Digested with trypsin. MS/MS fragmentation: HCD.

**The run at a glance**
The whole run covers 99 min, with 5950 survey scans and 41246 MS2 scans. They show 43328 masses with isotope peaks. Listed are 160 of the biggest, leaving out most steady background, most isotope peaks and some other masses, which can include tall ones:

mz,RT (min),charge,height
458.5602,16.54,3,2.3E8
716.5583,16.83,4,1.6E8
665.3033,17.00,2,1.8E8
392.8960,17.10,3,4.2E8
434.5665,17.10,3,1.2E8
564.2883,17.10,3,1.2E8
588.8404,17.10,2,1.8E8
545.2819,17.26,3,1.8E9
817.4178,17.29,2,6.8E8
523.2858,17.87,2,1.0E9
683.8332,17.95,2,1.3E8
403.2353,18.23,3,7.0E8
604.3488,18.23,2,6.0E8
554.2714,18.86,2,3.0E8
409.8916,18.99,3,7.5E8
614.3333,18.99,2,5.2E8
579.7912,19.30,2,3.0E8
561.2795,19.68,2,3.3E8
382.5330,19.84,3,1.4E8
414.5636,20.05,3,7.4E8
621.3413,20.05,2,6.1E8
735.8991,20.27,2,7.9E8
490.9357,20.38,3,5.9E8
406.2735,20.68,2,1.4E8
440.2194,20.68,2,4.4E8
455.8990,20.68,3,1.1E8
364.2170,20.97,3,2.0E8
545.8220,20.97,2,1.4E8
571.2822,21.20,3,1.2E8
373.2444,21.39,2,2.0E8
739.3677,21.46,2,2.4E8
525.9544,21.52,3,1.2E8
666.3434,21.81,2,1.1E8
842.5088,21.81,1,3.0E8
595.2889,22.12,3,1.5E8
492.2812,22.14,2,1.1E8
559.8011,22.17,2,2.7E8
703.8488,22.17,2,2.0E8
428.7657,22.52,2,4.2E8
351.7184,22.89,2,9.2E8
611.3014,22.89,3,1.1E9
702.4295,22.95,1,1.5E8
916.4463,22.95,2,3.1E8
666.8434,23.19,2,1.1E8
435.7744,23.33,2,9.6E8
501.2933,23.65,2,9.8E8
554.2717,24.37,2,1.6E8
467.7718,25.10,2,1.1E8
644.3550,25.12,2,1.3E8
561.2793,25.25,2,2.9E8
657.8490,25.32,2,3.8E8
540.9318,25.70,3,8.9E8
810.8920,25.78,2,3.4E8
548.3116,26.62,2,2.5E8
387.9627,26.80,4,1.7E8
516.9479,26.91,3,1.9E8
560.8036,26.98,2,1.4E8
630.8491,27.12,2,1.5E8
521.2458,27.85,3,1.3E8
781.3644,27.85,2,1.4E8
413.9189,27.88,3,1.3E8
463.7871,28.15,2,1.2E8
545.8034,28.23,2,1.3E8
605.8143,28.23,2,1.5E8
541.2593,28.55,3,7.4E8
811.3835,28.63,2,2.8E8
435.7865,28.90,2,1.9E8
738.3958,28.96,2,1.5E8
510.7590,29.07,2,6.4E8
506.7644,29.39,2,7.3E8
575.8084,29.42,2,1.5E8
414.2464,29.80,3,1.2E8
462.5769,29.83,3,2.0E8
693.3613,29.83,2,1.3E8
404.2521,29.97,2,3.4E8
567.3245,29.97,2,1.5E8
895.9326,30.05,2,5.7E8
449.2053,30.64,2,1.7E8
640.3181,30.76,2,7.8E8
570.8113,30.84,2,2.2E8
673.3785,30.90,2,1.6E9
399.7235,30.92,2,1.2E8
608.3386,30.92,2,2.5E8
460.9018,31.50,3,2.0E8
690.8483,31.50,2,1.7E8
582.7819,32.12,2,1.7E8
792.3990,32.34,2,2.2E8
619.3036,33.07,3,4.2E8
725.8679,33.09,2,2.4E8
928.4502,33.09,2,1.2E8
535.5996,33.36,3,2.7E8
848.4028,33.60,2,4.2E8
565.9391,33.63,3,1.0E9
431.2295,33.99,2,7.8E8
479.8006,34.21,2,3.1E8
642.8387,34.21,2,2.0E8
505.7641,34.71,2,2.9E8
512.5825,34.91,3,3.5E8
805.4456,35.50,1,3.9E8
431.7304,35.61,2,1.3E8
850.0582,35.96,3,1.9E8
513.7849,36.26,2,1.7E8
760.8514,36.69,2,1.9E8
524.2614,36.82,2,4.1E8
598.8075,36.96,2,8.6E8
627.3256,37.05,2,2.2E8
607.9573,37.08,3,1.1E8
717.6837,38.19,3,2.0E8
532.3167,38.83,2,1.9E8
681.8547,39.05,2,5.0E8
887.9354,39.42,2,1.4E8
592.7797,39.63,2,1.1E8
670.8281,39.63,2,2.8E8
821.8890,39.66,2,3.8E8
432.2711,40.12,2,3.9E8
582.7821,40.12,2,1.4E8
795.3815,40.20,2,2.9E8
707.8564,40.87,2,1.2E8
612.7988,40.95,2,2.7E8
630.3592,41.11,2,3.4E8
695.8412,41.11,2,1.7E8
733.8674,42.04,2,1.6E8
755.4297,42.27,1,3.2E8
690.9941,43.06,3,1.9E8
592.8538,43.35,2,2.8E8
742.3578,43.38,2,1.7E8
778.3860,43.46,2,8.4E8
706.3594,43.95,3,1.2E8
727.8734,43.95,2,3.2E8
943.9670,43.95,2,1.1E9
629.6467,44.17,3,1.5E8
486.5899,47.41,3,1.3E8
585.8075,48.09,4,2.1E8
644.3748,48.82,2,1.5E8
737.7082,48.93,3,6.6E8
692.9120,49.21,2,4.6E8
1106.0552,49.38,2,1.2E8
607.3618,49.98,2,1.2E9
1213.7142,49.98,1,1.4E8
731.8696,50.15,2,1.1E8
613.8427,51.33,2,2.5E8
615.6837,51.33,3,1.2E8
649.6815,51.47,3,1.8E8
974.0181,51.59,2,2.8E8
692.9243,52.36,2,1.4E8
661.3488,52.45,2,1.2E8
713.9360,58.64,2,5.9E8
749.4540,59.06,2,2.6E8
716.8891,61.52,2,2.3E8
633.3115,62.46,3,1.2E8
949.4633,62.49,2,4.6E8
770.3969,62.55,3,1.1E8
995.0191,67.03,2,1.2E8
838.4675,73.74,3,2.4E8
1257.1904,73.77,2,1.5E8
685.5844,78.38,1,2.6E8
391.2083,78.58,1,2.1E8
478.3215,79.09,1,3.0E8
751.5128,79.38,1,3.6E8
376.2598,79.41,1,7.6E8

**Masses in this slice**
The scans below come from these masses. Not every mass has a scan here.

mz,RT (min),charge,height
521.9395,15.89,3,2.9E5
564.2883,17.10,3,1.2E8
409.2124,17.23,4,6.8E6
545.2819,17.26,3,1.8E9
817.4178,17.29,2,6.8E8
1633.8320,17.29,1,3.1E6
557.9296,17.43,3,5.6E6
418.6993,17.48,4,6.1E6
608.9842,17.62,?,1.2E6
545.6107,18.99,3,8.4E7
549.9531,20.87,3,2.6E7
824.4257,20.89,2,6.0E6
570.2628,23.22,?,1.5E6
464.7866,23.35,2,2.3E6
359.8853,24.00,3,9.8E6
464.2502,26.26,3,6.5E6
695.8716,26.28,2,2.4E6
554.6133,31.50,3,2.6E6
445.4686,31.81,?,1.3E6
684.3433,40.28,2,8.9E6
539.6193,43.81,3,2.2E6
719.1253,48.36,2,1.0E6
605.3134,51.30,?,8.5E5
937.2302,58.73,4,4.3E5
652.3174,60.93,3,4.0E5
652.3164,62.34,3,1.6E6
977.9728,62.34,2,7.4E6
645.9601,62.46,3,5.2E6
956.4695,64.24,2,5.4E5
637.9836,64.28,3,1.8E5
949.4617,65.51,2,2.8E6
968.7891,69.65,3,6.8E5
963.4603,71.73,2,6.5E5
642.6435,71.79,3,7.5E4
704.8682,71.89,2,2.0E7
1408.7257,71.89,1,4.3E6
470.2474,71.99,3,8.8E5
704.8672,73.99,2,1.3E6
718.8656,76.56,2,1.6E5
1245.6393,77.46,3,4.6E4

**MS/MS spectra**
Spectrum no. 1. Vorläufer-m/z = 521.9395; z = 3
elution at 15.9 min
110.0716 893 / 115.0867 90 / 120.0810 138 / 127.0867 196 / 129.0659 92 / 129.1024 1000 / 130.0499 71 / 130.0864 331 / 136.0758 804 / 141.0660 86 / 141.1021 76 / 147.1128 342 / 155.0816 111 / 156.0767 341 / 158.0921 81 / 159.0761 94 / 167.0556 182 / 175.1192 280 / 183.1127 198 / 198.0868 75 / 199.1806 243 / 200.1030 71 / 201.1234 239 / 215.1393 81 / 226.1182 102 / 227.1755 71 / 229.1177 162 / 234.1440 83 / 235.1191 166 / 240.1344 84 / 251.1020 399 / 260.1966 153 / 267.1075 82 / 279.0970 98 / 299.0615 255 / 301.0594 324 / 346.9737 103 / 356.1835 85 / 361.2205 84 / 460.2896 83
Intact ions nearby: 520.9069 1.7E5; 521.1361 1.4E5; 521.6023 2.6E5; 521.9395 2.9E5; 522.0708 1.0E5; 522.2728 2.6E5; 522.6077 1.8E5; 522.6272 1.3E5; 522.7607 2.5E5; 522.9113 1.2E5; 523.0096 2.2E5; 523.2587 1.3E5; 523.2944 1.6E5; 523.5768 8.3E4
What each peak is: nothing assigned
First choice: no confident match

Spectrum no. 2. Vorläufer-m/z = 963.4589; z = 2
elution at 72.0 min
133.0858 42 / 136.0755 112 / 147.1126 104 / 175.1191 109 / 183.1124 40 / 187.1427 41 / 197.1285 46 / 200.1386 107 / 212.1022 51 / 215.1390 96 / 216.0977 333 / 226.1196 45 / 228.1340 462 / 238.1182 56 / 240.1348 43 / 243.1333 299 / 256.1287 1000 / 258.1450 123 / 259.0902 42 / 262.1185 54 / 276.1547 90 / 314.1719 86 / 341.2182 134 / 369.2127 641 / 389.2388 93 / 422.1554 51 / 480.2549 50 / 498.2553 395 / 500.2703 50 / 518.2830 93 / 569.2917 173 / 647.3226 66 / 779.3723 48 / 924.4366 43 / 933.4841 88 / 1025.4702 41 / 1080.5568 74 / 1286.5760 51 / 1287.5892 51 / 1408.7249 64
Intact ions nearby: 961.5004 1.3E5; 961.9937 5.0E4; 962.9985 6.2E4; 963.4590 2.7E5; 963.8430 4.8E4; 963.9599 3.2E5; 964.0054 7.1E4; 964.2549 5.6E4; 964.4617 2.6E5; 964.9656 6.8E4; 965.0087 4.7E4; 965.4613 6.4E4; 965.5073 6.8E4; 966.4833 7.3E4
What each peak is:
136.08: imm. Y
147.11: y1
215.14: int. LE-CO
216.10: int. NT
228.13: a2
238.12: b2-H2O
243.13: int. LE
256.13: b2
258.15: y2-H2O
259.09: int. EE
262.12: int. FN
276.15: y2
314.17: int. LEA
341.22: a3
369.21: b3
389.24: y3
422.16: int. YEE
498.26: b4
500.27: y4-H2O
518.28: y4
569.29: b5
647.32: y5
924.44: y7
1025.47: y8
1286.58: y10
1287.59: y10 isotope
First choice: (+27.99)-NILEAAFNTNYEEIEK, highly likely

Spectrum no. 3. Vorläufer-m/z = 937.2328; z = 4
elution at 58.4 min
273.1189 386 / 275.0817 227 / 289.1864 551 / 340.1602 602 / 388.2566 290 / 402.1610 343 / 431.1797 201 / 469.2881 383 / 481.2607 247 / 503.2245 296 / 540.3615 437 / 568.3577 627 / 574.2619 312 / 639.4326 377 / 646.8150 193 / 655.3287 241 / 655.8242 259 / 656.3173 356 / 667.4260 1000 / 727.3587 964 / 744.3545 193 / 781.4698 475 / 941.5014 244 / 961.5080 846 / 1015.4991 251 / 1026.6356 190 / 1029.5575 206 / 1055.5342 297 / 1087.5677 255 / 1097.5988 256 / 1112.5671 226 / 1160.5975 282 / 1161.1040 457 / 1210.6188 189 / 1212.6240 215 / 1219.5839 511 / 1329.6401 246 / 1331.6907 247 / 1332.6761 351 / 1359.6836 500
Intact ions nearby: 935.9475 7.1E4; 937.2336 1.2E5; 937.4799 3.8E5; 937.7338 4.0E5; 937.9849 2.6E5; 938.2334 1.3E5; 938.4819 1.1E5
What each peak is:
273.12: int. GNT
275.08: int. NC(+57.02)
289.19: y3
340.16: int. PQN
388.26: y4
469.29: b4
481.26: y9 2+
503.22: int. PQNY
540.36: a5
568.36: b5
574.26: int. PQNYA
639.43: a6
655.33: b12-H2O 2+
655.82: b12-NH3 2+
667.43: b6
781.47: b7
941.50: b8
961.51: y9
1029.56: y20 2+
1055.53: b9
1112.57: b10
1160.60: y22 2+
1161.10: y22 2+ isotope
First choice: ARLQVVNC(+57.02)NGNTVFDGELEAGRALTVPQNYAVAAK, highly likely

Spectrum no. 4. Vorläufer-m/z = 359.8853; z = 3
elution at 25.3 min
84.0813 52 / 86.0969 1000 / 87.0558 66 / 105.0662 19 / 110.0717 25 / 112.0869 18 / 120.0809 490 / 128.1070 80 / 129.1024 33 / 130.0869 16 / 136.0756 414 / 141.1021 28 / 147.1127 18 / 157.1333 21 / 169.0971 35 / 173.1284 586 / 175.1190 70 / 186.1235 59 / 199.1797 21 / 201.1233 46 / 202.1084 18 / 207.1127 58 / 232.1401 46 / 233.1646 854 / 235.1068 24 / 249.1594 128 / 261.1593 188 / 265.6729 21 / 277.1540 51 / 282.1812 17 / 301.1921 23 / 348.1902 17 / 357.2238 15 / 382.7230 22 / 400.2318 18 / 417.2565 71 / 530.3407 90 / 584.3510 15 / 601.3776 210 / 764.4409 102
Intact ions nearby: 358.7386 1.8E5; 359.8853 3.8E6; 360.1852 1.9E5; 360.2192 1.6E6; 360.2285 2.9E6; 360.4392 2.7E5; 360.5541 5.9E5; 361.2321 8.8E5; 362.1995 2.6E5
What each peak is: nothing assigned
First choice: not identified

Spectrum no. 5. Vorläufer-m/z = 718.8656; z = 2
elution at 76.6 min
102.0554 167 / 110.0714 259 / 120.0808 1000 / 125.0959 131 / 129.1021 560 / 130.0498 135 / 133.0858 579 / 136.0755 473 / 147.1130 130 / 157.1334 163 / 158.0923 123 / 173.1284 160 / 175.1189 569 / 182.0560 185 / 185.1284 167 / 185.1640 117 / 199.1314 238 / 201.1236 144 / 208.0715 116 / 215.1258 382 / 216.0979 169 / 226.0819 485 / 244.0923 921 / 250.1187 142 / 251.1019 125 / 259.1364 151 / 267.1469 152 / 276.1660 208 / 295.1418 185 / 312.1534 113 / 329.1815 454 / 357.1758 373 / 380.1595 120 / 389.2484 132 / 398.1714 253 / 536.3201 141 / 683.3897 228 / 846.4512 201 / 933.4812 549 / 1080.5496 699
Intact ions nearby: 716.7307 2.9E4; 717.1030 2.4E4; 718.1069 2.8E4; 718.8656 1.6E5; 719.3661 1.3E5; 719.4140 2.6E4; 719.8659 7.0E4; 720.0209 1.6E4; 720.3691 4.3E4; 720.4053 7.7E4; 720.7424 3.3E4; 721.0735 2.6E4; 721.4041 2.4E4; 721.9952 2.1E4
What each peak is:
102.06: a1
120.08: imm. F
130.05: b1
136.08: imm. Y
158.09: y1-NH3
175.12: y1
216.10: a2
226.08: b2-H2O
244.09: b2
251.10: int. SY
259.14: y2-NH3
267.15: int. FF-CO
276.17: y2
295.14: int. FF
329.18: a3
357.18: b3
380.16: int. FSY-H2O
389.25: y3
398.17: int. FSY
536.32: y4
683.39: y5
846.45: y6
933.48: y7
1080.55: y8
First choice: (+27.99)-TNIFSYFFLTR, highly likely

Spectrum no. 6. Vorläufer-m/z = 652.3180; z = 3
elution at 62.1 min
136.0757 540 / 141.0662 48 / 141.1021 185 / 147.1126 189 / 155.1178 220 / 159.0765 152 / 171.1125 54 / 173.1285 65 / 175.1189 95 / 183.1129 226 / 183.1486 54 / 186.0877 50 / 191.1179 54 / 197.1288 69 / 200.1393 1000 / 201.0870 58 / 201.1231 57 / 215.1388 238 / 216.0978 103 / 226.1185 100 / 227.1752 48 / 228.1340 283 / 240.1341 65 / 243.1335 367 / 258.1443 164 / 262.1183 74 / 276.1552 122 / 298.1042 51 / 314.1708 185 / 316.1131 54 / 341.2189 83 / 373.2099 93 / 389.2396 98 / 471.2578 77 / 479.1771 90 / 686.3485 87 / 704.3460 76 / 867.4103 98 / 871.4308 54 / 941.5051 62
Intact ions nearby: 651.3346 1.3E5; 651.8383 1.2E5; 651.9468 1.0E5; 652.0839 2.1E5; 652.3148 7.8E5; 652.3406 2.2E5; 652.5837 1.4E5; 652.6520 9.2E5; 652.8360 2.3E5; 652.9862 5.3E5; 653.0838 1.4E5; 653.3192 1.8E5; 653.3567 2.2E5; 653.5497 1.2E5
What each peak is:
136.08: imm. Y
147.11: y1
200.14: a2
201.09: int. EA
215.14: int. LE-CO
216.10: int. NT
227.18: int. IL
228.13: b2
243.13: int. LE
258.14: y2-H2O
262.12: int. FN
276.16: y2
298.10: int. E(+57.02)E-H2O
314.17: int. LEA
316.11: int. E(+57.02)E
341.22: b3
389.24: y3
479.18: int. YE(+57.02)E
704.35: y5
867.41: y6
First choice: NILEAAFNTNYE(+57.02)EIEK, less likely / NILEAAFNTNYEE(+57.02)IEK, less likely
These differ only in where the modification sits.

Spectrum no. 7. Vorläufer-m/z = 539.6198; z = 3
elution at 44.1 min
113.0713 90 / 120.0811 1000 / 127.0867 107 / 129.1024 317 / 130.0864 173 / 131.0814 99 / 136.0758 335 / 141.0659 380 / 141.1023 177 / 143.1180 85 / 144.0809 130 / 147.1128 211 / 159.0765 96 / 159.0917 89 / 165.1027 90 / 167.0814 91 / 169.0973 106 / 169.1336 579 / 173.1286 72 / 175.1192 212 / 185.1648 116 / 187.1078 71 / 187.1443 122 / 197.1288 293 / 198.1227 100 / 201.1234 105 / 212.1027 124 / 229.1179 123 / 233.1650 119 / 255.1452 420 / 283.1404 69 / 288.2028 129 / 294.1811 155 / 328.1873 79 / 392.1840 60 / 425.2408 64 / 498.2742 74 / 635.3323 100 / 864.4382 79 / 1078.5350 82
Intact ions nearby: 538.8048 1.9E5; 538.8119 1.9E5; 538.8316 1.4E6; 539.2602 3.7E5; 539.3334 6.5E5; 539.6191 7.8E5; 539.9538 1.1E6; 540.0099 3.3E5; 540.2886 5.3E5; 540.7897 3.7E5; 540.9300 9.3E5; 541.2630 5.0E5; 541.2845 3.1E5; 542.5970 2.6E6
What each peak is:
120.08: imm. F
129.10: y1-H2O
130.09: y1-NH3
131.08: a2
141.07: b2-H2O
147.11: y1
159.08: b2
212.10: b3-H2O
294.18: y2
328.19: int. VID
425.24: int. PVID
498.27: y4
635.33: y5
864.44: y7
1078.54: y9
First choice: GTAPVIDVTQHGFFK, almost certain

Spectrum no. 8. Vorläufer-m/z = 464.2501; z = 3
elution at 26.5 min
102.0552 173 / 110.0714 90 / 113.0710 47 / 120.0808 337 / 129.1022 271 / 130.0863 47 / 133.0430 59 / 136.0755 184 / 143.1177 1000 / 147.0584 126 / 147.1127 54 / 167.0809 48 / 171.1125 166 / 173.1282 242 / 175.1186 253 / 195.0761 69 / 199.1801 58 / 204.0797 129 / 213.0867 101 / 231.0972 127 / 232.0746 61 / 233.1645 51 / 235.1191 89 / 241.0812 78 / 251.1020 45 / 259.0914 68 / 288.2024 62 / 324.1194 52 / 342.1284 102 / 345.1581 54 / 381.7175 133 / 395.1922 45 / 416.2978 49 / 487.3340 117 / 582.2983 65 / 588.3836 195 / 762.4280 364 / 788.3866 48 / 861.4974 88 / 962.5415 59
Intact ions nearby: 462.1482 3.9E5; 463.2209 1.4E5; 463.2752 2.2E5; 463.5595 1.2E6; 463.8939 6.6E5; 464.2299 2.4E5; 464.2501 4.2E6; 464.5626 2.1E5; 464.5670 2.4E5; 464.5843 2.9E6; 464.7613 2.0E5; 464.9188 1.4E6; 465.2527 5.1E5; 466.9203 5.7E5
What each peak is:
102.06: imm. E
133.04: imm. C(cam)
143.12: a2
171.11: b2
175.12: y1
288.20: y2
416.30: y3
487.33: y4
588.38: y5
861.50: y7
962.54: y8
First choice: GLEETIC(+57.02)TAKLR, almost certain

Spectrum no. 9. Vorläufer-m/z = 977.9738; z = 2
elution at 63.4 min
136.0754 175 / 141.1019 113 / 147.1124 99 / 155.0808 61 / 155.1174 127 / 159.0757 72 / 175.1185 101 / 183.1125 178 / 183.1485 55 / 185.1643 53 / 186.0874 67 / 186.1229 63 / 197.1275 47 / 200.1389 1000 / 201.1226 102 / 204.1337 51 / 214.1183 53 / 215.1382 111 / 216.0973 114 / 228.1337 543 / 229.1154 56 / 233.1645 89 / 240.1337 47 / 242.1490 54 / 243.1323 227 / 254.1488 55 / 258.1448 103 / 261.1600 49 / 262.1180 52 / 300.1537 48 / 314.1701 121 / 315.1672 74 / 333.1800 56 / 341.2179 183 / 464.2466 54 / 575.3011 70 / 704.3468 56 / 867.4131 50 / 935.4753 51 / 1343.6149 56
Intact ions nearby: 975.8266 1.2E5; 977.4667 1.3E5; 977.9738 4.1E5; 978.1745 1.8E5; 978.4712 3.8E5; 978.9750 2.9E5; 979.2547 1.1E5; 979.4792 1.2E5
What each peak is:
136.08: imm. Y
186.12: y1-H2O
200.14: a2
204.13: y1
215.14: int. LE-CO
216.10: int. NT
228.13: b2
243.13: int. LE
262.12: int. FN
314.17: int. LEA
315.17: y2-H2O
333.18: y2
341.22: b3
575.30: y4
704.35: y5
867.41: y6
1343.61: y10
First choice: NILEAAFNTNYEEIEK(+57.02), about even / NILEAAFNTNYEEIE(+57.02)K, less likely
These differ only in where the modification sits.

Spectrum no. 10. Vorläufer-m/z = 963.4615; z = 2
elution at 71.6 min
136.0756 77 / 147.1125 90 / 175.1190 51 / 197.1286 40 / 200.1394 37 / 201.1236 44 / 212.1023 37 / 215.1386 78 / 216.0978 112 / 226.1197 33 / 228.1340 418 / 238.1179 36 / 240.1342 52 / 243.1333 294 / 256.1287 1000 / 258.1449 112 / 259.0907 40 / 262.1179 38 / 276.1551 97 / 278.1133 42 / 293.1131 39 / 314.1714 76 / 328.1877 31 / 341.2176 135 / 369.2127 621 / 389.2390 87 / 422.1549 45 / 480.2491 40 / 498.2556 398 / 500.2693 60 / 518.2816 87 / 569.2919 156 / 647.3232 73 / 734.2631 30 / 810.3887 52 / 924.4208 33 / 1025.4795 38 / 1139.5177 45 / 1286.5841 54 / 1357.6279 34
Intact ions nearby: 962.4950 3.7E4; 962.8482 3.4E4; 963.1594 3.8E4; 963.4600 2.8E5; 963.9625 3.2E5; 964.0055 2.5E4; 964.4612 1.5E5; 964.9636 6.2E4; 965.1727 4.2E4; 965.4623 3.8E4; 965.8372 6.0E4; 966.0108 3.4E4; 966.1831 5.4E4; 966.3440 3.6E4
The same precursor as scan 2 and at about the same time. Shared peaks include scan 2's y1, y2, y3, y4, y5, y7, y8 and y10.
What each peak is:
136.08: imm. Y
147.11: y1
215.14: int. LE-CO
216.10: int. NT
228.13: a2
238.12: b2-H2O
243.13: int. LE
256.13: b2
258.14: y2-H2O
259.09: int. EE
262.12: int. FN
276.16: y2
278.11: int. NY
293.11: int. YE
314.17: int. LEA
341.22: a3
369.21: b3
389.24: y3
422.15: int. YEE
480.25: b4-H2O
498.26: b4
500.27: y4-H2O
518.28: y4
569.29: b5
647.32: y5
810.39: y6
924.42: y7
1025.48: y8
1139.52: y9
1286.58: y10
1357.63: y11
First choice: (+27.99)-NILEAAFNTNYEEIEK, highly likely

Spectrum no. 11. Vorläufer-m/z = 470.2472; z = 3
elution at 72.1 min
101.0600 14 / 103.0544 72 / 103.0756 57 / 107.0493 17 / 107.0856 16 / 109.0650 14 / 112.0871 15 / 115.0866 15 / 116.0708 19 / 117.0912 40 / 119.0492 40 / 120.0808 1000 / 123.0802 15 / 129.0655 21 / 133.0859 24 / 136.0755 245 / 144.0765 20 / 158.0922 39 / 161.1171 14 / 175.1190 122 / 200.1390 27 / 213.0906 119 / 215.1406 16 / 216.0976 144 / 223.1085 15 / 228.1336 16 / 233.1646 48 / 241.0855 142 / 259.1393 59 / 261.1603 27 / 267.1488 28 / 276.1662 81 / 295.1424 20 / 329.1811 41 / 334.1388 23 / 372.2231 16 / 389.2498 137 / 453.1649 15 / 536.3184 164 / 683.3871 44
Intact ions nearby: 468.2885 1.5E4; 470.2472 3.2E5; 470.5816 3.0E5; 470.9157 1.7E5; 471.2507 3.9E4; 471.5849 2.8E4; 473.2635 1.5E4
Compared with scan 5, this peptide measures about 28.00 Da lighter. The peaks in common include scan 5's y1, y2, y3, y4 and y5. Shifted by that mass: scan 5's b2 to 216.10, b3 to 329.18.
What each peak is:
112.09: imm. R-NH3
120.08: imm. F
136.08: imm. Y
158.09: y1-NH3
175.12: y1
200.14: int. NI-CO
215.14: int. LT
216.10: b2
228.13: int. NI
233.16: int. IF-CO
259.14: y2-NH3
261.16: int. IF
267.15: int. FF-CO
276.17: y2
295.14: int. FF
329.18: b3
372.22: y3-NH3
389.25: y3
536.32: y4
683.39: y5
First choice: TNIFSYFFLTR, almost certain

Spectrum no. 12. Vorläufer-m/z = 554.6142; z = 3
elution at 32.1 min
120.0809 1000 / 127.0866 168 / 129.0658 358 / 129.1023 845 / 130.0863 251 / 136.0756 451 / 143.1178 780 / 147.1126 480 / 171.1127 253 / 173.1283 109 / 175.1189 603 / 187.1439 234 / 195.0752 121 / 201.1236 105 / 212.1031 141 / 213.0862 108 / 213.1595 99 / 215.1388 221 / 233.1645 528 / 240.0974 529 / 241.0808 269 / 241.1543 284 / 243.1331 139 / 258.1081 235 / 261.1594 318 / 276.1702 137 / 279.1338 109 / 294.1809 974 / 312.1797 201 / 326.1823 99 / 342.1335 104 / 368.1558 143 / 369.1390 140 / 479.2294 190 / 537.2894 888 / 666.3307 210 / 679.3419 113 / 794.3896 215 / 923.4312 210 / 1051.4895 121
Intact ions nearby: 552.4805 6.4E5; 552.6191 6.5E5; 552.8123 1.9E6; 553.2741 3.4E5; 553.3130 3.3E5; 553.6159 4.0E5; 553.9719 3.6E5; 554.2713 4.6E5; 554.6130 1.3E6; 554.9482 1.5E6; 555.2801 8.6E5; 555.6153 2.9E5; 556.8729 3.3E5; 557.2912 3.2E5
What each peak is:
175.12: y1
213.16: a2
241.15: b2
312.18: y2
537.29: y4
666.33: y5
794.39: y6
923.43: y7
1051.49: y8
First choice: (+27.99)-VLLEQQEQEPQHR, highly likely

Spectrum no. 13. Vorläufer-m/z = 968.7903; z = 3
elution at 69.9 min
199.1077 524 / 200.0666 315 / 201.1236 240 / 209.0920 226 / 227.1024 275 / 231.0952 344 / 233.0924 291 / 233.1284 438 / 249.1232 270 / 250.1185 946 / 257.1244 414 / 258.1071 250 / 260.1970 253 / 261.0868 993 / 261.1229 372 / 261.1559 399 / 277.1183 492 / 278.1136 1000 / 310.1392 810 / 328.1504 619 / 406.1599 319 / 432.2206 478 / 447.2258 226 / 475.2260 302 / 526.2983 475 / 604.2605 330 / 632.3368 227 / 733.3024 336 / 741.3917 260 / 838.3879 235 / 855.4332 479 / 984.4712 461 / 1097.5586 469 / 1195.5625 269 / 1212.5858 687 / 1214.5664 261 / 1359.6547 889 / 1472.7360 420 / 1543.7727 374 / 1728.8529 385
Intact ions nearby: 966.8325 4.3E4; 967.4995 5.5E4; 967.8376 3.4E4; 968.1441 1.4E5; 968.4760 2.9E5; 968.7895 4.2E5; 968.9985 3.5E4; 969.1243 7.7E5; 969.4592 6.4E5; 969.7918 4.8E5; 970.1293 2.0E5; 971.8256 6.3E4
What each peak is:
257.12: int. GQA
258.11: b3
260.20: y2
310.14: int. EPT-H2O
328.15: int. EPT
406.16: int. EFE
447.23: int. ALFD
526.30: y4
604.26: int. PTEFE
733.30: int. PTEFEE
741.39: y6
855.43: y7
984.47: y8
1097.56: y9
1195.56: y10-NH3
1212.59: y10
1359.65: y11
1472.74: y12
1543.77: y13
1728.85: y15
First choice: GAEPTEFEESVGQALFDLENTNHELK, highly likely

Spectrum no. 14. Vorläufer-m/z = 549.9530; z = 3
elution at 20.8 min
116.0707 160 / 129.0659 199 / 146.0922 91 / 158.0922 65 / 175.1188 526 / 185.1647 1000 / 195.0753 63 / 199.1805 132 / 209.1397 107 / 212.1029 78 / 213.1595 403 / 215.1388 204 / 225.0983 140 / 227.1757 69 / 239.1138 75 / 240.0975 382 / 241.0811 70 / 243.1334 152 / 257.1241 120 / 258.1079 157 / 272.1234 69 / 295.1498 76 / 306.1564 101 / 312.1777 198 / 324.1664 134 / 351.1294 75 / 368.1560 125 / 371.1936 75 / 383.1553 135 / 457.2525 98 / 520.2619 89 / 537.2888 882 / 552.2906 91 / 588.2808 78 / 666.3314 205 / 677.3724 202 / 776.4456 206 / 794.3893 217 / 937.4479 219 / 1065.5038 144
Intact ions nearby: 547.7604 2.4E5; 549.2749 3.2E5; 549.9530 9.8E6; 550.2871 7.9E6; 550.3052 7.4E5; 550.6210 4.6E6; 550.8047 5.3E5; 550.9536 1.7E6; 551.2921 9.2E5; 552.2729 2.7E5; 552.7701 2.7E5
Relative to scan 12, this peptide measures about 13.98 Da lighter. The peaks in common include scan 12's y1, y2, y4, y5 and y6.
What each peak is:
158.09: y1-NH3
175.12: y1
185.16: a2
199.18: int. LL-CO
213.16: b2
215.14: int. LE-CO
227.18: int. LL
240.10: int. EQ-H2O
243.13: int. LE
257.12: int. QQ
258.11: int. EQ
272.12: int. QE(+14.02)
295.15: y2-NH3
312.18: y2
371.19: int. LEQ
520.26: y4-NH3
537.29: y4
588.28: y9-H2O 2+
666.33: y5
794.39: y6
937.45: y7
1065.50: y8
First choice: VLLEQQE(+14.02)QEPQHR, highly likely

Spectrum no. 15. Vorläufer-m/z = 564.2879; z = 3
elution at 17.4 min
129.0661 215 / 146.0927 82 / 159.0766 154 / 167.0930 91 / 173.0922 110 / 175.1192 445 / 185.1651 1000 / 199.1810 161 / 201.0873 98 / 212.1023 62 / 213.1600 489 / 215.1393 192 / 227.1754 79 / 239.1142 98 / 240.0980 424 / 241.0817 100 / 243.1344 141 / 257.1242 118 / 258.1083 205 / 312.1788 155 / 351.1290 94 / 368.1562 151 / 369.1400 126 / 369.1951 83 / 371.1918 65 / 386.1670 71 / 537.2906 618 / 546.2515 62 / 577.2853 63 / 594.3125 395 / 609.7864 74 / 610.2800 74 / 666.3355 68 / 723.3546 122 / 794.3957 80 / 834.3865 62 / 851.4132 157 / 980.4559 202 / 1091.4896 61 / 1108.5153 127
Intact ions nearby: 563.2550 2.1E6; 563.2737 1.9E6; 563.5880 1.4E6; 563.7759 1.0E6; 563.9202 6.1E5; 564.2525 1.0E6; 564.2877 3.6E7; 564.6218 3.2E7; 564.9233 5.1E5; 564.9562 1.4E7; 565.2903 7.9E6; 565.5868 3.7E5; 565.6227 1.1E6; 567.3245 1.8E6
Relative to scan 14, the neutral mass is about 43.00 Da heavier. Recurring here: scan 14's b2 and y1. Moved by the same mass: scan 14's y7 to 980.46, y8 to 1108.52.
What each peak is:
175.12: y1
185.17: a2
199.18: int. LL-CO
213.16: b2
215.14: int. LE-CO
227.18: int. LL
240.10: int. EQ-H2O
243.13: int. LE
257.12: int. QQ
258.11: int. EQ
368.16: int. EQQ-H2O
371.19: int. LEQ
386.17: int. EQQ
546.25: y8-NH3 2+
577.29: y4-NH3
594.31: y4
609.79: y9-H2O 2+
610.28: y9-NH3 2+
723.35: y5
834.39: y6-NH3
851.41: y6
980.46: y7
1091.49: y8-NH3
1108.52: y8
First choice: VLLEQQEQEPQH(+57.02)R, about even / VLLEQQEQE(+57.02)PQHR, less likely
These differ only in where the modification sits.

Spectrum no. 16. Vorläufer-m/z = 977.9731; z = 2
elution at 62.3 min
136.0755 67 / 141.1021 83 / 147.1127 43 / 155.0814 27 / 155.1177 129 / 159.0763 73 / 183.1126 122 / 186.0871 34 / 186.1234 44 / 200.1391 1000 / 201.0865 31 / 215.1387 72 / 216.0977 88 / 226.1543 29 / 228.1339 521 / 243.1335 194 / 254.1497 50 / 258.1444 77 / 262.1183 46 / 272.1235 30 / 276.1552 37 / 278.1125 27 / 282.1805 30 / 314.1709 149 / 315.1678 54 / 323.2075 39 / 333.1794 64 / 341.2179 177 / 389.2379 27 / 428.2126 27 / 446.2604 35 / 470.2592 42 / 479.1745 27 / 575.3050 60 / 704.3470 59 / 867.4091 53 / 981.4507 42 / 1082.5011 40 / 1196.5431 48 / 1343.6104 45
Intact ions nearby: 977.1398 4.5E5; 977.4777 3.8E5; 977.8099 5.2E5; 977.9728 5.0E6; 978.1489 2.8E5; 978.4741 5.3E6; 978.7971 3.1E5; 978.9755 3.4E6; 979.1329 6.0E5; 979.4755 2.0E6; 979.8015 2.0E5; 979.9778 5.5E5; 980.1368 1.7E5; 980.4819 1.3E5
What each peak is:
136.08: imm. Y
147.11: y1
200.14: a2
201.09: int. EA
215.14: int. LE-CO
216.10: int. NT
228.13: b2
243.13: int. LE
258.14: y2-H2O
262.12: int. FN
272.12: int. EAA
276.16: y2
278.11: int. NY
314.17: int. LEA
323.21: b3-H2O
341.22: b3
389.24: y3
470.26: b4
479.17: int. YEE(+57.02)
575.31: y4
704.35: y5
867.41: y6
981.45: y7
1082.50: y8
1196.54: y9
1343.61: y10
First choice: NILEAAFNTNYEE(+57.02)IEK, about even / NILEAAFNTNYEEIE(+57.02)K, less likely
These differ only in where the modification sits.

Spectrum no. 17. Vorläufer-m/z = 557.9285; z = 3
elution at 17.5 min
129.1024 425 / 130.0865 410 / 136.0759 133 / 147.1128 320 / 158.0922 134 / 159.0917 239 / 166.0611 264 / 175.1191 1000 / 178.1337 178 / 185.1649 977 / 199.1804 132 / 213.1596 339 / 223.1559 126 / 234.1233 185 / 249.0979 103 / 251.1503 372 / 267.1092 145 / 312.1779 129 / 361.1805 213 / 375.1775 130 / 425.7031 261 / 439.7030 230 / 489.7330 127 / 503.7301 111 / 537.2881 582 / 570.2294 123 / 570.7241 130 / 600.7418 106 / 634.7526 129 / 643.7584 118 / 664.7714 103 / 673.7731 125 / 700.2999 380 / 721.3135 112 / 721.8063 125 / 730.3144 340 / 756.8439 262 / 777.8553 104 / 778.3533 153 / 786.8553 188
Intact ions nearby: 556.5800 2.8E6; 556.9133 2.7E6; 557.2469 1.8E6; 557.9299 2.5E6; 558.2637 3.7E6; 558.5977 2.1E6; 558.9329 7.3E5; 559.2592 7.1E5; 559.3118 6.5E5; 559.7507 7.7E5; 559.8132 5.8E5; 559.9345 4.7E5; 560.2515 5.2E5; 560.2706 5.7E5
Relative to scan 12, this peptide measures about 9.94 Da heavier. Shared peaks include that scan's y1, y2 and y4.
What each peak is:
158.09: y1-NH3
175.12: y1
185.16: a2
213.16: b2
312.18: y2
537.29: y4
664.77: y10-H2O 2+
673.77: y10 2+
721.31: y11-H2O 2+
721.81: y11-NH3 2+
730.31: y11 2+
777.86: y12-H2O 2+
778.35: y12-H2O 2+ isotope
786.86: y12 2+
First choice: VLLEQQEQEPQHR, carrying a calcium ion in place of two protons (+37.947 Da) at an undetermined site, highly likely

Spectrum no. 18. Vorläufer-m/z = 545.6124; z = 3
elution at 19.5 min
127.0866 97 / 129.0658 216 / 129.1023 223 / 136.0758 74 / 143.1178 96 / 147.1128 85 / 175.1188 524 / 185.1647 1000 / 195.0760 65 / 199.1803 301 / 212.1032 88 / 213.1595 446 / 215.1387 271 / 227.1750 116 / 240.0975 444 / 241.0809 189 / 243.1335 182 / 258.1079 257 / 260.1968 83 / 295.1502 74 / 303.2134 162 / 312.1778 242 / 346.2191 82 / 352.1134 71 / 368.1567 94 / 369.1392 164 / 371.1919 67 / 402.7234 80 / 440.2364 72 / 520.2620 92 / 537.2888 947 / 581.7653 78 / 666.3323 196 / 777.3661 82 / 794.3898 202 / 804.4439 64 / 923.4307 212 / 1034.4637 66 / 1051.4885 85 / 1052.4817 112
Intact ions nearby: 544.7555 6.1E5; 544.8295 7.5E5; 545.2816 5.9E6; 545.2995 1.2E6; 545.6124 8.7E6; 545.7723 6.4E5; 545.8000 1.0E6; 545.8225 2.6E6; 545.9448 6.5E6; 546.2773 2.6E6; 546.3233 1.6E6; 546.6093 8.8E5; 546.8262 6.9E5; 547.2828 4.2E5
What each peak is:
175.12: y1
185.16: a2
199.18: int. LL-CO
213.16: b2
215.14: int. LE-CO
227.18: int. LL
240.10: int. EQ-H2O
243.13: int. LE
258.11: int. EQ
295.15: y2-NH3
312.18: y2
371.19: int. LEQ
440.24: y3
520.26: y4-NH3
537.29: y4
581.77: y9-NH3 2+
666.33: y5
777.37: y6-NH3
794.39: y6
923.43: y7
1034.46: y8-NH3
1051.49: y8
First choice: VLLEQQEQEPQHR at M+1, more likely than not / VLLEQ(+0.98)QEQEPQHR, less likely

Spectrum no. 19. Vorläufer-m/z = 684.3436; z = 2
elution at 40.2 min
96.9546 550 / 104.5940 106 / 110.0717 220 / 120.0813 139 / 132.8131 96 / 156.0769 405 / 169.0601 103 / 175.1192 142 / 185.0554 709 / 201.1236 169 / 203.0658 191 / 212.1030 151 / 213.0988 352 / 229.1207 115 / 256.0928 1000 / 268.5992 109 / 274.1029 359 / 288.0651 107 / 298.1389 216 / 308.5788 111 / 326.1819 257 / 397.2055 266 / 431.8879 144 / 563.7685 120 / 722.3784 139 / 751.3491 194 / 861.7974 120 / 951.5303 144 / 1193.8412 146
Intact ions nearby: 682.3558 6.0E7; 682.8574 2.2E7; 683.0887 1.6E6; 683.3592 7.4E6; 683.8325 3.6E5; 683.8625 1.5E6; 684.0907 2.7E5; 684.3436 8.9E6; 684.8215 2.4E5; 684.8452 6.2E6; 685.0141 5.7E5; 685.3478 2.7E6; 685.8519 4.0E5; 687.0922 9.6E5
What each peak is:
110.07: imm. H
156.08: y1
185.06: b2-H2O
201.12: int. IS
203.07: b2
213.10: y2
256.09: b3-H2O
274.10: b3
298.14: int. PAE
326.18: y3
397.21: int. PAEV
722.38: y7
First choice: DSAISATPAEVLGH, highly likely

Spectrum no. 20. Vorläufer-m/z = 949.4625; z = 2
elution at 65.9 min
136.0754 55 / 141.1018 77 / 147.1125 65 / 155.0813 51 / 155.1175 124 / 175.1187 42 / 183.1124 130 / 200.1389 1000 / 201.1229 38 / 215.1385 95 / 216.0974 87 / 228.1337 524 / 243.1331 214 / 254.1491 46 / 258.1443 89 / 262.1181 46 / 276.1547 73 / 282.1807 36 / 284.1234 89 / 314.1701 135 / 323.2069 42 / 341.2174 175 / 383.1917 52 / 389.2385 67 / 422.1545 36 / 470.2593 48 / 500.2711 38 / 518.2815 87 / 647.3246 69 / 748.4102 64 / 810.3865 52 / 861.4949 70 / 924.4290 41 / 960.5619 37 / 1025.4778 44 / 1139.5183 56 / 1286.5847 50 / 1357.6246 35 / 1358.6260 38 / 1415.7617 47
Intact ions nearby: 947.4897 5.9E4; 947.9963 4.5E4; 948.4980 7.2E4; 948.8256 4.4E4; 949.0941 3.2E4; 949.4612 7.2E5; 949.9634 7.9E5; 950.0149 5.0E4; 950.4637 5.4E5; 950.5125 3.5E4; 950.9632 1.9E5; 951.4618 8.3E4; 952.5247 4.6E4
Compared with scan 2, this peptide measures about 27.99 Da lighter. The peaks in common include scan 2's y1, y2, y3, y4, y5, y7, y8 and y10. Shifted by that mass: scan 2's b2 to 228.13, b3 to 341.22, b4 to 470.26.
What each peak is:
136.08: imm. Y
147.11: y1
200.14: a2
215.14: int. LE-CO
216.10: int. NT
228.13: b2
243.13: int. LE
258.14: y2-H2O
262.12: int. FN
276.15: y2
314.17: int. LEA
323.21: b3-H2O
341.22: b3
389.24: y3
422.15: int. YEE
470.26: b4
500.27: y4-H2O
518.28: y4
647.32: y5
810.39: y6
924.43: y7
1025.48: y8
1139.52: y9
1286.58: y10
1357.62: y11
1358.63: y11 isotope
First choice: NILEAAFNTNYEEIEK, almost certain

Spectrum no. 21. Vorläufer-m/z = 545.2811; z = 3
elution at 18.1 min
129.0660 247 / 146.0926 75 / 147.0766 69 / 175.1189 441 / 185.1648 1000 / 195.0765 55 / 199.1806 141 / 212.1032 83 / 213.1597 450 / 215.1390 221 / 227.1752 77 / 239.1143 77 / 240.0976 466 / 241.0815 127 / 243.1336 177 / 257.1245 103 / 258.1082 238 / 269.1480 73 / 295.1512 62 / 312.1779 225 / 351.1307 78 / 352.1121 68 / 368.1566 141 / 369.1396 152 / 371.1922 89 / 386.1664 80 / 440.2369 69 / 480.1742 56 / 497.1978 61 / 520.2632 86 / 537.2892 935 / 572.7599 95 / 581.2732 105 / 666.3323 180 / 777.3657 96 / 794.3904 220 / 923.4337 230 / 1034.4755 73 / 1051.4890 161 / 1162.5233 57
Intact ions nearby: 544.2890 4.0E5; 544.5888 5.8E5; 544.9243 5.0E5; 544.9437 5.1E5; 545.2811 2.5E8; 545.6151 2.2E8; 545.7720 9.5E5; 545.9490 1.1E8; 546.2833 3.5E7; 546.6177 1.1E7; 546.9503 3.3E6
Against scan 14, the neutral mass is about 14.02 Da lighter. The peaks in common include scan 14's b2, y1, y2, y4, y5 and y6. Moved by the same mass: scan 14's y7 to 923.43, y8 to 1051.49.
What each peak is:
175.12: y1
185.16: a2
199.18: int. LL-CO
213.16: b2
215.14: int. LE-CO
227.18: int. LL
240.10: int. EQ-H2O
243.13: int. LE
257.12: int. QQ
258.11: int. EQ
269.15: y4 2+
295.15: y2-NH3
312.18: y2
368.16: int. EQQ-H2O
371.19: int. LEQ
386.17: int. EQQ
440.24: y3
520.26: y4-NH3
537.29: y4
581.27: y9-H2O 2+
666.33: y5
777.37: y6-NH3
794.39: y6
923.43: y7
1051.49: y8
1162.52: y9-NH3
First choice: VLLEQQEQEPQHR, almost certain

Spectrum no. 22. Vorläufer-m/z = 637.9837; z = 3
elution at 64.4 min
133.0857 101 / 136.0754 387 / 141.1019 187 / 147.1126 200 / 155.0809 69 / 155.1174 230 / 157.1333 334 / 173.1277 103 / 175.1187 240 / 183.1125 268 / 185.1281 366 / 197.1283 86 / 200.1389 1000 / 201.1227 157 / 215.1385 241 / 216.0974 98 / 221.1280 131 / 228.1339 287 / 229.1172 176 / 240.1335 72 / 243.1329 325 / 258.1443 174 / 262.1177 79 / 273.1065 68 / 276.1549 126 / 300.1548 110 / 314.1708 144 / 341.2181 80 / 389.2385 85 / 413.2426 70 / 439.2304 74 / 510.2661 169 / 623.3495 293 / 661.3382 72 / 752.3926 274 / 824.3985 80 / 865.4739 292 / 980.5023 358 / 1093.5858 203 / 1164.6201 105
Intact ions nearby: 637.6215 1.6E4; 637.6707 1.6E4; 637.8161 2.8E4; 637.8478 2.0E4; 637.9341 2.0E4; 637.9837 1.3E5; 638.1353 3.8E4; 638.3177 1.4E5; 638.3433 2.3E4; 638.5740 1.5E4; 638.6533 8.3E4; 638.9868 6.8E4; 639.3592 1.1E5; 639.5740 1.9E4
What each peak is:
136.08: imm. Y
147.11: y1
200.14: a2
228.13: b2
258.14: y2-H2O
276.15: y2
314.17: int. LEA
341.22: b3
389.24: y3
661.34: y5
824.40: y6
First choice: NILEAAFNTNYE(+14.02)EIEK, less likely / NILEAAFNTNYEE(+14.02)IEK, less likely
These differ only in where the modification sits.

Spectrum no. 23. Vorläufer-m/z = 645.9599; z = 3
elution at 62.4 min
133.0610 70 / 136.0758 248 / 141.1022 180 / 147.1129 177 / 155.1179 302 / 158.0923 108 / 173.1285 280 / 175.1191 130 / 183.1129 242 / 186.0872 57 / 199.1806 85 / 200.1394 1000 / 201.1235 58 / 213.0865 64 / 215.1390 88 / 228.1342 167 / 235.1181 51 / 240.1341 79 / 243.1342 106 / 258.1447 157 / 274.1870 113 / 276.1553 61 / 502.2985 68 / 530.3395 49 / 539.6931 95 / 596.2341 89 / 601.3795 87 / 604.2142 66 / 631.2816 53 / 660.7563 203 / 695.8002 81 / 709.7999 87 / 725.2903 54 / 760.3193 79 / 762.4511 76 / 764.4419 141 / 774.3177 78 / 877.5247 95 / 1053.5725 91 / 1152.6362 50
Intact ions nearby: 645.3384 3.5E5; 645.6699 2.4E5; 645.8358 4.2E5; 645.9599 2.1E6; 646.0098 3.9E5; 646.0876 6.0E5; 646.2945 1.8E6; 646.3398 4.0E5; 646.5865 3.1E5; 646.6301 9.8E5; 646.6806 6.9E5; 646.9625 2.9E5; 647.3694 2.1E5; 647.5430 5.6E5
What each peak is:
136.08: imm. Y
147.11: y1
200.14: a2
228.13: b2
258.14: y2-H2O
276.16: y2
First choice: NILEAAFNTNYEEIEK with a calcium ion in place of two protons (+37.947 Da) (unlocalised), about even

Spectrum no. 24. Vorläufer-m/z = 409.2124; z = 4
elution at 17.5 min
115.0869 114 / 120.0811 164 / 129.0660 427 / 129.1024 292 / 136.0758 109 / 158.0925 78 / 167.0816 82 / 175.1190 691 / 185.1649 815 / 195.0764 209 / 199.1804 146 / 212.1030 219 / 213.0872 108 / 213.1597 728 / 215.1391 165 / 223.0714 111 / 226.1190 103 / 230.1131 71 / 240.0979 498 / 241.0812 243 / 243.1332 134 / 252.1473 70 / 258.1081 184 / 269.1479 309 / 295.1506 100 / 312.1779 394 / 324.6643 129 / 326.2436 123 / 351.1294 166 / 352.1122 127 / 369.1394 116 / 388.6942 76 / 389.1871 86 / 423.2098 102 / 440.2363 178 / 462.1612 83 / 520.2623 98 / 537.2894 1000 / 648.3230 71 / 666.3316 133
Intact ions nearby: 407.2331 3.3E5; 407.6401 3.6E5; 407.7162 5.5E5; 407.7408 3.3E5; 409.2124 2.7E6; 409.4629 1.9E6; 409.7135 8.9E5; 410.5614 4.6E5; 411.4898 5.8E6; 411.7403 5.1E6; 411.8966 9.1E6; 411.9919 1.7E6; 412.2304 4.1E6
The same neutral mass as scan 21, at another charge. Shared peaks include scan 21's b2, y1, y2, y3, y4, y4 2+ and y5.
What each peak is:
158.09: y1-NH3
175.12: y1
185.16: a2
213.16: b2
215.14: int. LE-CO
226.12: int. PQ
230.11: int. EQ-CO
240.10: int. EQ-H2O
243.13: int. LE
258.11: int. EQ
269.15: y4 2+
295.15: y2-NH3
312.18: y2
324.66: y5-H2O 2+
326.24: b3
388.69: y6-H2O 2+
389.19: y6-NH3 2+
423.21: y3-NH3
440.24: y3
520.26: y4-NH3
537.29: y4
648.32: y5-H2O
666.33: y5
First choice: VLLEQQEQEPQHR, almost certain

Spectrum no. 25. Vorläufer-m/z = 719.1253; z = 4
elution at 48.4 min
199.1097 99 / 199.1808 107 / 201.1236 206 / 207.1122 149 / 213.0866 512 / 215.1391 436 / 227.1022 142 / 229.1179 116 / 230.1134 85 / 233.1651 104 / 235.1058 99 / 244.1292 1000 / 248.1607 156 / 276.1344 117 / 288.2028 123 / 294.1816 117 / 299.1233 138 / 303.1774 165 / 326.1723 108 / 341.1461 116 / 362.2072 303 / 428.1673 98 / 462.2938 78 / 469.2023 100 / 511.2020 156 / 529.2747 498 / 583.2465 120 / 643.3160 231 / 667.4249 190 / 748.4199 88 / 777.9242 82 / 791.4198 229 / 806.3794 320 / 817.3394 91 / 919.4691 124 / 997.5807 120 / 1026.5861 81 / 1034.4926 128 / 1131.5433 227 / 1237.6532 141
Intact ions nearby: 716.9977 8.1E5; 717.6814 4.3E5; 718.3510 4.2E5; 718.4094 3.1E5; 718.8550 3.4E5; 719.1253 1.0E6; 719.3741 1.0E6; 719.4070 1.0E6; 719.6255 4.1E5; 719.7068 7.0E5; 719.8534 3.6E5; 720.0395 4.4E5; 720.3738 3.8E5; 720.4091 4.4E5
What each peak is:
207.11: a2
235.11: b2
248.16: y2
462.29: y4
777.92: y14 2+
817.34: b7
First choice: FSPDQQNLIFQGDGYTTKEKLTLTK at M+1, about even

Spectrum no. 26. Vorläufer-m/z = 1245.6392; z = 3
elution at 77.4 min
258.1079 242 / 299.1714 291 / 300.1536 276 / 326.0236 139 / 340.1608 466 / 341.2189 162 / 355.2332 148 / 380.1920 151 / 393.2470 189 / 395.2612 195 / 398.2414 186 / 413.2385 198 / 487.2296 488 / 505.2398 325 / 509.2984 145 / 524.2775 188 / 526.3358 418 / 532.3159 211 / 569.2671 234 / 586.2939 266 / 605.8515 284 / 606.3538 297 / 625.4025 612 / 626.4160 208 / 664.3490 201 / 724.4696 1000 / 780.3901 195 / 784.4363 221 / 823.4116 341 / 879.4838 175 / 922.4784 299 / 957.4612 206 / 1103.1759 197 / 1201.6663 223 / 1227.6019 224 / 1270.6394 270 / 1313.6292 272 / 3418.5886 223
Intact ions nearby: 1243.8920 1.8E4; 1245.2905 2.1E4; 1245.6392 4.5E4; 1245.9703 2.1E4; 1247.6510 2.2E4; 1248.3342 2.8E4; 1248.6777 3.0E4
What each peak is:
258.11: int. EQ
299.17: int. GQL
300.15: int. VAE
340.16: int. PQN
341.22: int. QLV
398.24: int. GQLV
487.23: y4-H2O
505.24: y4
509.30: b5-NH3
526.34: b5
532.32: b10 2+
605.85: b11 2+
606.35: b11 2+ isotope
625.40: b6
724.47: b7
823.41: y6
922.48: y7
1313.63: y10
First choice: KGQLVVVPQNFVVAEQAGEEEGLEYVVFK(+43.01)TNDR, less likely

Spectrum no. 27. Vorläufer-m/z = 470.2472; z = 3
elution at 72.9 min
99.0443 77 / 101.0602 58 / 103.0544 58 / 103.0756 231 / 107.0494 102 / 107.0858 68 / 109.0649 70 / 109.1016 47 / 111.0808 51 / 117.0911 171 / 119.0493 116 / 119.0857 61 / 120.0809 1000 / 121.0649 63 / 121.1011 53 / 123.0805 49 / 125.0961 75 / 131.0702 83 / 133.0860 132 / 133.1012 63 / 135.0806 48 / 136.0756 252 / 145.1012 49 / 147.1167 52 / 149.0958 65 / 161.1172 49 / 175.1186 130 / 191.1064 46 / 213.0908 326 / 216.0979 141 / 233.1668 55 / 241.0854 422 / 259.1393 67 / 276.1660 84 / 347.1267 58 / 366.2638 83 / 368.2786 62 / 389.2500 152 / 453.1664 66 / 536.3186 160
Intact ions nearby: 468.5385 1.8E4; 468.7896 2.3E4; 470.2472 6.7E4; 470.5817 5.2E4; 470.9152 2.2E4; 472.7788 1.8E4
The same precursor as scan 11. Recurring here: that scan's b2, y1, y2, y3 and y4.
What each peak is:
120.08: imm. F
136.08: imm. Y
175.12: y1
216.10: b2
259.14: y2-NH3
276.17: y2
389.25: y3
536.32: y4
First choice: TNIFSYFFLTR, almost certain

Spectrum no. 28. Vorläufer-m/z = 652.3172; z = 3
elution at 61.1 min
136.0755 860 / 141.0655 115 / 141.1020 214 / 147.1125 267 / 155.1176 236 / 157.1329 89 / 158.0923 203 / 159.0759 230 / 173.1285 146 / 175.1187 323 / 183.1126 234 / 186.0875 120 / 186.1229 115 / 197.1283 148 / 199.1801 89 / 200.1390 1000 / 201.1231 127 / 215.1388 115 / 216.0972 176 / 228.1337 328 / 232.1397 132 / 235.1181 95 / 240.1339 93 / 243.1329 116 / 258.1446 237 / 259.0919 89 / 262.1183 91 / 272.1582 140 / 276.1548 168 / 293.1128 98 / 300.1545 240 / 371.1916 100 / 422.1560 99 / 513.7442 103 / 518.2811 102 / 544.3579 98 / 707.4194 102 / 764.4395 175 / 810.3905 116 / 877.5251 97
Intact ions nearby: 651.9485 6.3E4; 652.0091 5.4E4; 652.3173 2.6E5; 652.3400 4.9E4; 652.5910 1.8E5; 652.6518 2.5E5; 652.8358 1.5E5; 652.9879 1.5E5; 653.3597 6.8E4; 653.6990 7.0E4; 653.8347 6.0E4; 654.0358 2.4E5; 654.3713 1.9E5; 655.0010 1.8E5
What each peak is:
136.08: imm. Y
147.11: y1
200.14: a2
215.14: int. EI-CO
216.10: int. NT
228.13: b2
243.13: int. EI
258.14: y2-H2O
259.09: int. EE
262.12: int. FN
272.16: int. LE(+57.02)-CO
276.15: y2
293.11: int. YE
300.15: int. LE(+57.02)
371.19: int. LE(+57.02)A
422.16: int. YEE
518.28: y4
810.39: y6
First choice: NILE(+57.02)AAFNTNYEEIEK, less likely

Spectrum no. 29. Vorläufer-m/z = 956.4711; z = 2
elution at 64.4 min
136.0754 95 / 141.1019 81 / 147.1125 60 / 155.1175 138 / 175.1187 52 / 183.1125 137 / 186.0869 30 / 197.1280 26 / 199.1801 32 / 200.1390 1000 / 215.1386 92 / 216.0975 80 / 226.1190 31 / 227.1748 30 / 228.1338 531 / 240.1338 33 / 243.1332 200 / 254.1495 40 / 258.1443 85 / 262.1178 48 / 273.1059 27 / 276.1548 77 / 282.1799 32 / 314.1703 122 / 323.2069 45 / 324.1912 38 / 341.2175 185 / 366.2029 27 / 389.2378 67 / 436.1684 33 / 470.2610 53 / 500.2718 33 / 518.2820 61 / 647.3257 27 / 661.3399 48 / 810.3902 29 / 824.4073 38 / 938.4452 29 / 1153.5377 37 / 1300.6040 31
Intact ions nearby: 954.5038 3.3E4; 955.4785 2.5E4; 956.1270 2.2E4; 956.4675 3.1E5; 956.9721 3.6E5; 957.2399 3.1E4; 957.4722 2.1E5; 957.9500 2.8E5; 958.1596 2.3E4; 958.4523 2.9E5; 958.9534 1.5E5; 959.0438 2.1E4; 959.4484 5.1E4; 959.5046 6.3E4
Relative to scan 20, this peptide measures about 14.02 Da heavier. Recurring here: scan 20's b2, b3, b4, y1, y2, y3 and y4. Shifted by that mass: scan 20's y5 to 661.34, y6 to 824.41, y7 to 938.45, y9 to 1153.54, y10 to 1300.60.
What each peak is:
136.08: imm. Y
147.11: y1
199.18: int. IL-CO
200.14: a2
215.14: int. LE-CO
216.10: int. NT
227.17: int. IL
228.13: b2
243.13: int. LE
258.14: y2-H2O
262.12: int. FN
273.11: int. E(+14.02)E
276.15: y2
314.17: int. LEA
323.21: b3-H2O
324.19: b3-NH3
341.22: b3
389.24: y3
436.17: int. YE(+14.02)E
470.26: b4
500.27: y4-H2O
518.28: y4
661.34: y5
824.41: y6
938.45: y7
1153.54: y9
1300.60: y10
First choice: NILEAAFNTNYE(+14.02)EIEK, highly likely

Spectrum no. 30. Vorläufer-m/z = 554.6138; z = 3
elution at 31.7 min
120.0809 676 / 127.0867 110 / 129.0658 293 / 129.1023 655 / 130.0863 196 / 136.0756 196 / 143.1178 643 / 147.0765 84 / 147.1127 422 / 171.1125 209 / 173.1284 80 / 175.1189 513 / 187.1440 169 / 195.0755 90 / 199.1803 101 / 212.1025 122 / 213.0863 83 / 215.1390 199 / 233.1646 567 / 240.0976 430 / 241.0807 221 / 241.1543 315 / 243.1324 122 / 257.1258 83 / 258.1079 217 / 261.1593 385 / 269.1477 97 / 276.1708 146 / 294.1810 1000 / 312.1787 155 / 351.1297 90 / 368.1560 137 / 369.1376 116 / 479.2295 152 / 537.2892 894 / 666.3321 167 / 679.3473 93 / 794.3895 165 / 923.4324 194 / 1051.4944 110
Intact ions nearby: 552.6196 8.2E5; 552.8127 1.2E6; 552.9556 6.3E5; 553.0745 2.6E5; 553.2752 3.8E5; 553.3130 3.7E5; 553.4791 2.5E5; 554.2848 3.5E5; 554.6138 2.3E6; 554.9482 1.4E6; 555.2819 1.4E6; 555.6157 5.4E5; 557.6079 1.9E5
Same precursor as scan 12 and at about the same time. Shared peaks include that scan's b2, y1, y2, y4, y5, y6, y7 and y8.
What each peak is:
175.12: y1
241.15: b2
269.15: y4 2+
312.18: y2
537.29: y4
666.33: y5
794.39: y6
923.43: y7
1051.49: y8
First choice: (+27.99)-VLLEQQEQEPQHR, highly likely

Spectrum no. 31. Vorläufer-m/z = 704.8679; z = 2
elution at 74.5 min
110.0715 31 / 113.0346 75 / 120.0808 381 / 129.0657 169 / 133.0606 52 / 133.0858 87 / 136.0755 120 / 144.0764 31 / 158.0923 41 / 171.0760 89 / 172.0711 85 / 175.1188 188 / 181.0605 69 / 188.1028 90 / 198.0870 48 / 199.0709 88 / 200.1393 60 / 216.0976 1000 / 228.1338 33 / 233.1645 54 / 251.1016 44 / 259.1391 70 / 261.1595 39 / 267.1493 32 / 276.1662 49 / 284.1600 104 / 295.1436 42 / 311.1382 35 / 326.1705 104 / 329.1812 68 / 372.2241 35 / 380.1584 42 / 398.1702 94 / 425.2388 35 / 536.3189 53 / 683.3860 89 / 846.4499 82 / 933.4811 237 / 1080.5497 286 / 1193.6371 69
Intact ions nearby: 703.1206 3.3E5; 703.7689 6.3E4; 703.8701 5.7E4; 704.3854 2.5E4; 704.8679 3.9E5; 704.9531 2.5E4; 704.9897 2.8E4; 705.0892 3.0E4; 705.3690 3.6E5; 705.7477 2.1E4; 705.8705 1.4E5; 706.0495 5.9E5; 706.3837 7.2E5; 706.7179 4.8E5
The same neutral mass as scan 11, at another charge, but 2 min later. Shared peaks include scan 11's b2, b3, y1, y2, y4 and y5.
What each peak is:
120.08: imm. F
136.08: imm. Y
158.09: y1-NH3
175.12: y1
188.10: a2
198.09: b2-H2O
199.07: b2-NH3
200.14: int. NI-CO
216.10: b2
228.13: int. NI
233.16: int. IF-CO
251.10: int. SY
259.14: y2-NH3
261.16: int. IF
267.15: int. FF-CO
276.17: y2
295.14: int. FF
311.14: int. YF
329.18: b3
372.22: y3-NH3
380.16: int. FSY-H2O
398.17: int. FSY
536.32: y4
683.39: y5
846.45: y6
933.48: y7
1080.55: y8
1193.64: y9
First choice: TNIFSYFFLTR, almost certain

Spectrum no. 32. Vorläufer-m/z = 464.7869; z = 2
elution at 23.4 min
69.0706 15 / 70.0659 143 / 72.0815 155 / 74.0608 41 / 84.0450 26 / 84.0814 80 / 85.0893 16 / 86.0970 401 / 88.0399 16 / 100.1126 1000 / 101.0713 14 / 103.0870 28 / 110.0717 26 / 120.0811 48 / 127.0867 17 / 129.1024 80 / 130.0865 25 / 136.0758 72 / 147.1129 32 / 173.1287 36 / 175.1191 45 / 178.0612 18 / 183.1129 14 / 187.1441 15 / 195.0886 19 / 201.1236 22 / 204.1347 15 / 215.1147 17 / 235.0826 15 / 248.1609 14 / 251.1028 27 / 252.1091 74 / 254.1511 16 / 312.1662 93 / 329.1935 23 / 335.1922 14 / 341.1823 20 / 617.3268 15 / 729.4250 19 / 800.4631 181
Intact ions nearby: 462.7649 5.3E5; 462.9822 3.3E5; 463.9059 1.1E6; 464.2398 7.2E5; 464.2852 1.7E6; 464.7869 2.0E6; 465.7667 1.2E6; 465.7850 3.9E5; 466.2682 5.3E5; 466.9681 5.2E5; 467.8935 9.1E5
What each peak is:
70.07: imm. P
84.08: imm. K-NH3
129.10: y1-H2O
130.09: y1-NH3
147.11: y1
204.13: y2
312.17: b4-H2O
First choice: SGKGK(+14.02)RPGK, less likely / KAAAAGVGVGK, less likely / SGK(+14.02)GKRPGK, less likely

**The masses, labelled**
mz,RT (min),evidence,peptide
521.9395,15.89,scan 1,unlabelled
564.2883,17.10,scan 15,VLLEQQEQEPQH(+57.02)R (uncertain)
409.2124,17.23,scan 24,VLLEQQEQEPQHR
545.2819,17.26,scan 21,VLLEQQEQEPQHR
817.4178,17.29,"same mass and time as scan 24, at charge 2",VLLEQQEQEPQHR
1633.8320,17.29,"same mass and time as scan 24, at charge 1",VLLEQQEQEPQHR
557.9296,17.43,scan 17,"VLLEQQEQEPQHR and a calcium ion in place of two protons (+37.947 Da), position not fixed by the fragments"
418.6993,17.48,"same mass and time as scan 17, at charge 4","VLLEQQEQEPQHR plus a calcium ion in place of two protons (+37.947 Da), site not determined"
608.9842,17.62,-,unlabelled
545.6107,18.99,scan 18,VLLEQQEQEPQHR at M+1 (modification uncertain)
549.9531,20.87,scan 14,VLLEQQE(+14.02)QEPQHR
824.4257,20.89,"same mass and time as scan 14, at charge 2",VLLEQQE(+14.02)QEPQHR
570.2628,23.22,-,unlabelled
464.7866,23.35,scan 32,SGKGK(+14.02)RPGK (only a guess)
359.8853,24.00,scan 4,unlabelled
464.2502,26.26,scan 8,GLEETIC(+57.02)TAKLR
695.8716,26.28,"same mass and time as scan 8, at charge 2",GLEETIC(+57.02)TAKLR
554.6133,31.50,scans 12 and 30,(+27.99)-VLLEQQEQEPQHR
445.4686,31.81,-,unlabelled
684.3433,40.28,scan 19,DSAISATPAEVLGH
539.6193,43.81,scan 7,GTAPVIDVTQHGFFK
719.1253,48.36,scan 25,FSPDQQNLIFQGDGYTTKEKLTLTK at M+1 (uncertain)
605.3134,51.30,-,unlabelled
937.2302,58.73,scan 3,ARLQVVNC(+57.02)NGNTVFDGELEAGRALTVPQNYAVAAK
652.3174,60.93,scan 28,NILE(+57.02)AAFNTNYEEIEK (only a guess)
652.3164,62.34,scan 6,NILEAAFNTNYE(+57.02)EIEK (only a guess)
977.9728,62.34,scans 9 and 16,NILEAAFNTNYEEIEK(+57.02) (only a guess)
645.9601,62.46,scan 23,"NILEAAFNTNYEEIEK, carrying a calcium ion in place of two protons (+37.947 Da) at an undetermined site (only a guess)"
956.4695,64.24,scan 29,NILEAAFNTNYE(+14.02)EIEK
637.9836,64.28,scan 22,NILEAAFNTNYE(+14.02)EIEK (only a guess)
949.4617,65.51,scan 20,NILEAAFNTNYEEIEK
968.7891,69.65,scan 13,GAEPTEFEESVGQALFDLENTNHELK
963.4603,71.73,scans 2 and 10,(+27.99)-NILEAAFNTNYEEIEK
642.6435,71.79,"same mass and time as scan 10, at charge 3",(+27.99)-NILEAAFNTNYEEIEK
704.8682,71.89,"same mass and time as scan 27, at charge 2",TNIFSYFFLTR
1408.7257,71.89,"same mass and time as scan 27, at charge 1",TNIFSYFFLTR
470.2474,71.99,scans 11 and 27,TNIFSYFFLTR
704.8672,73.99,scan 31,TNIFSYFFLTR
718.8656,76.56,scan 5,(+27.99)-TNIFSYFFLTR
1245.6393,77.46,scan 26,KGQLVVVPQNFVVAEQAGEEEGLEYVVFK(+43.01)TNDR (only a guess)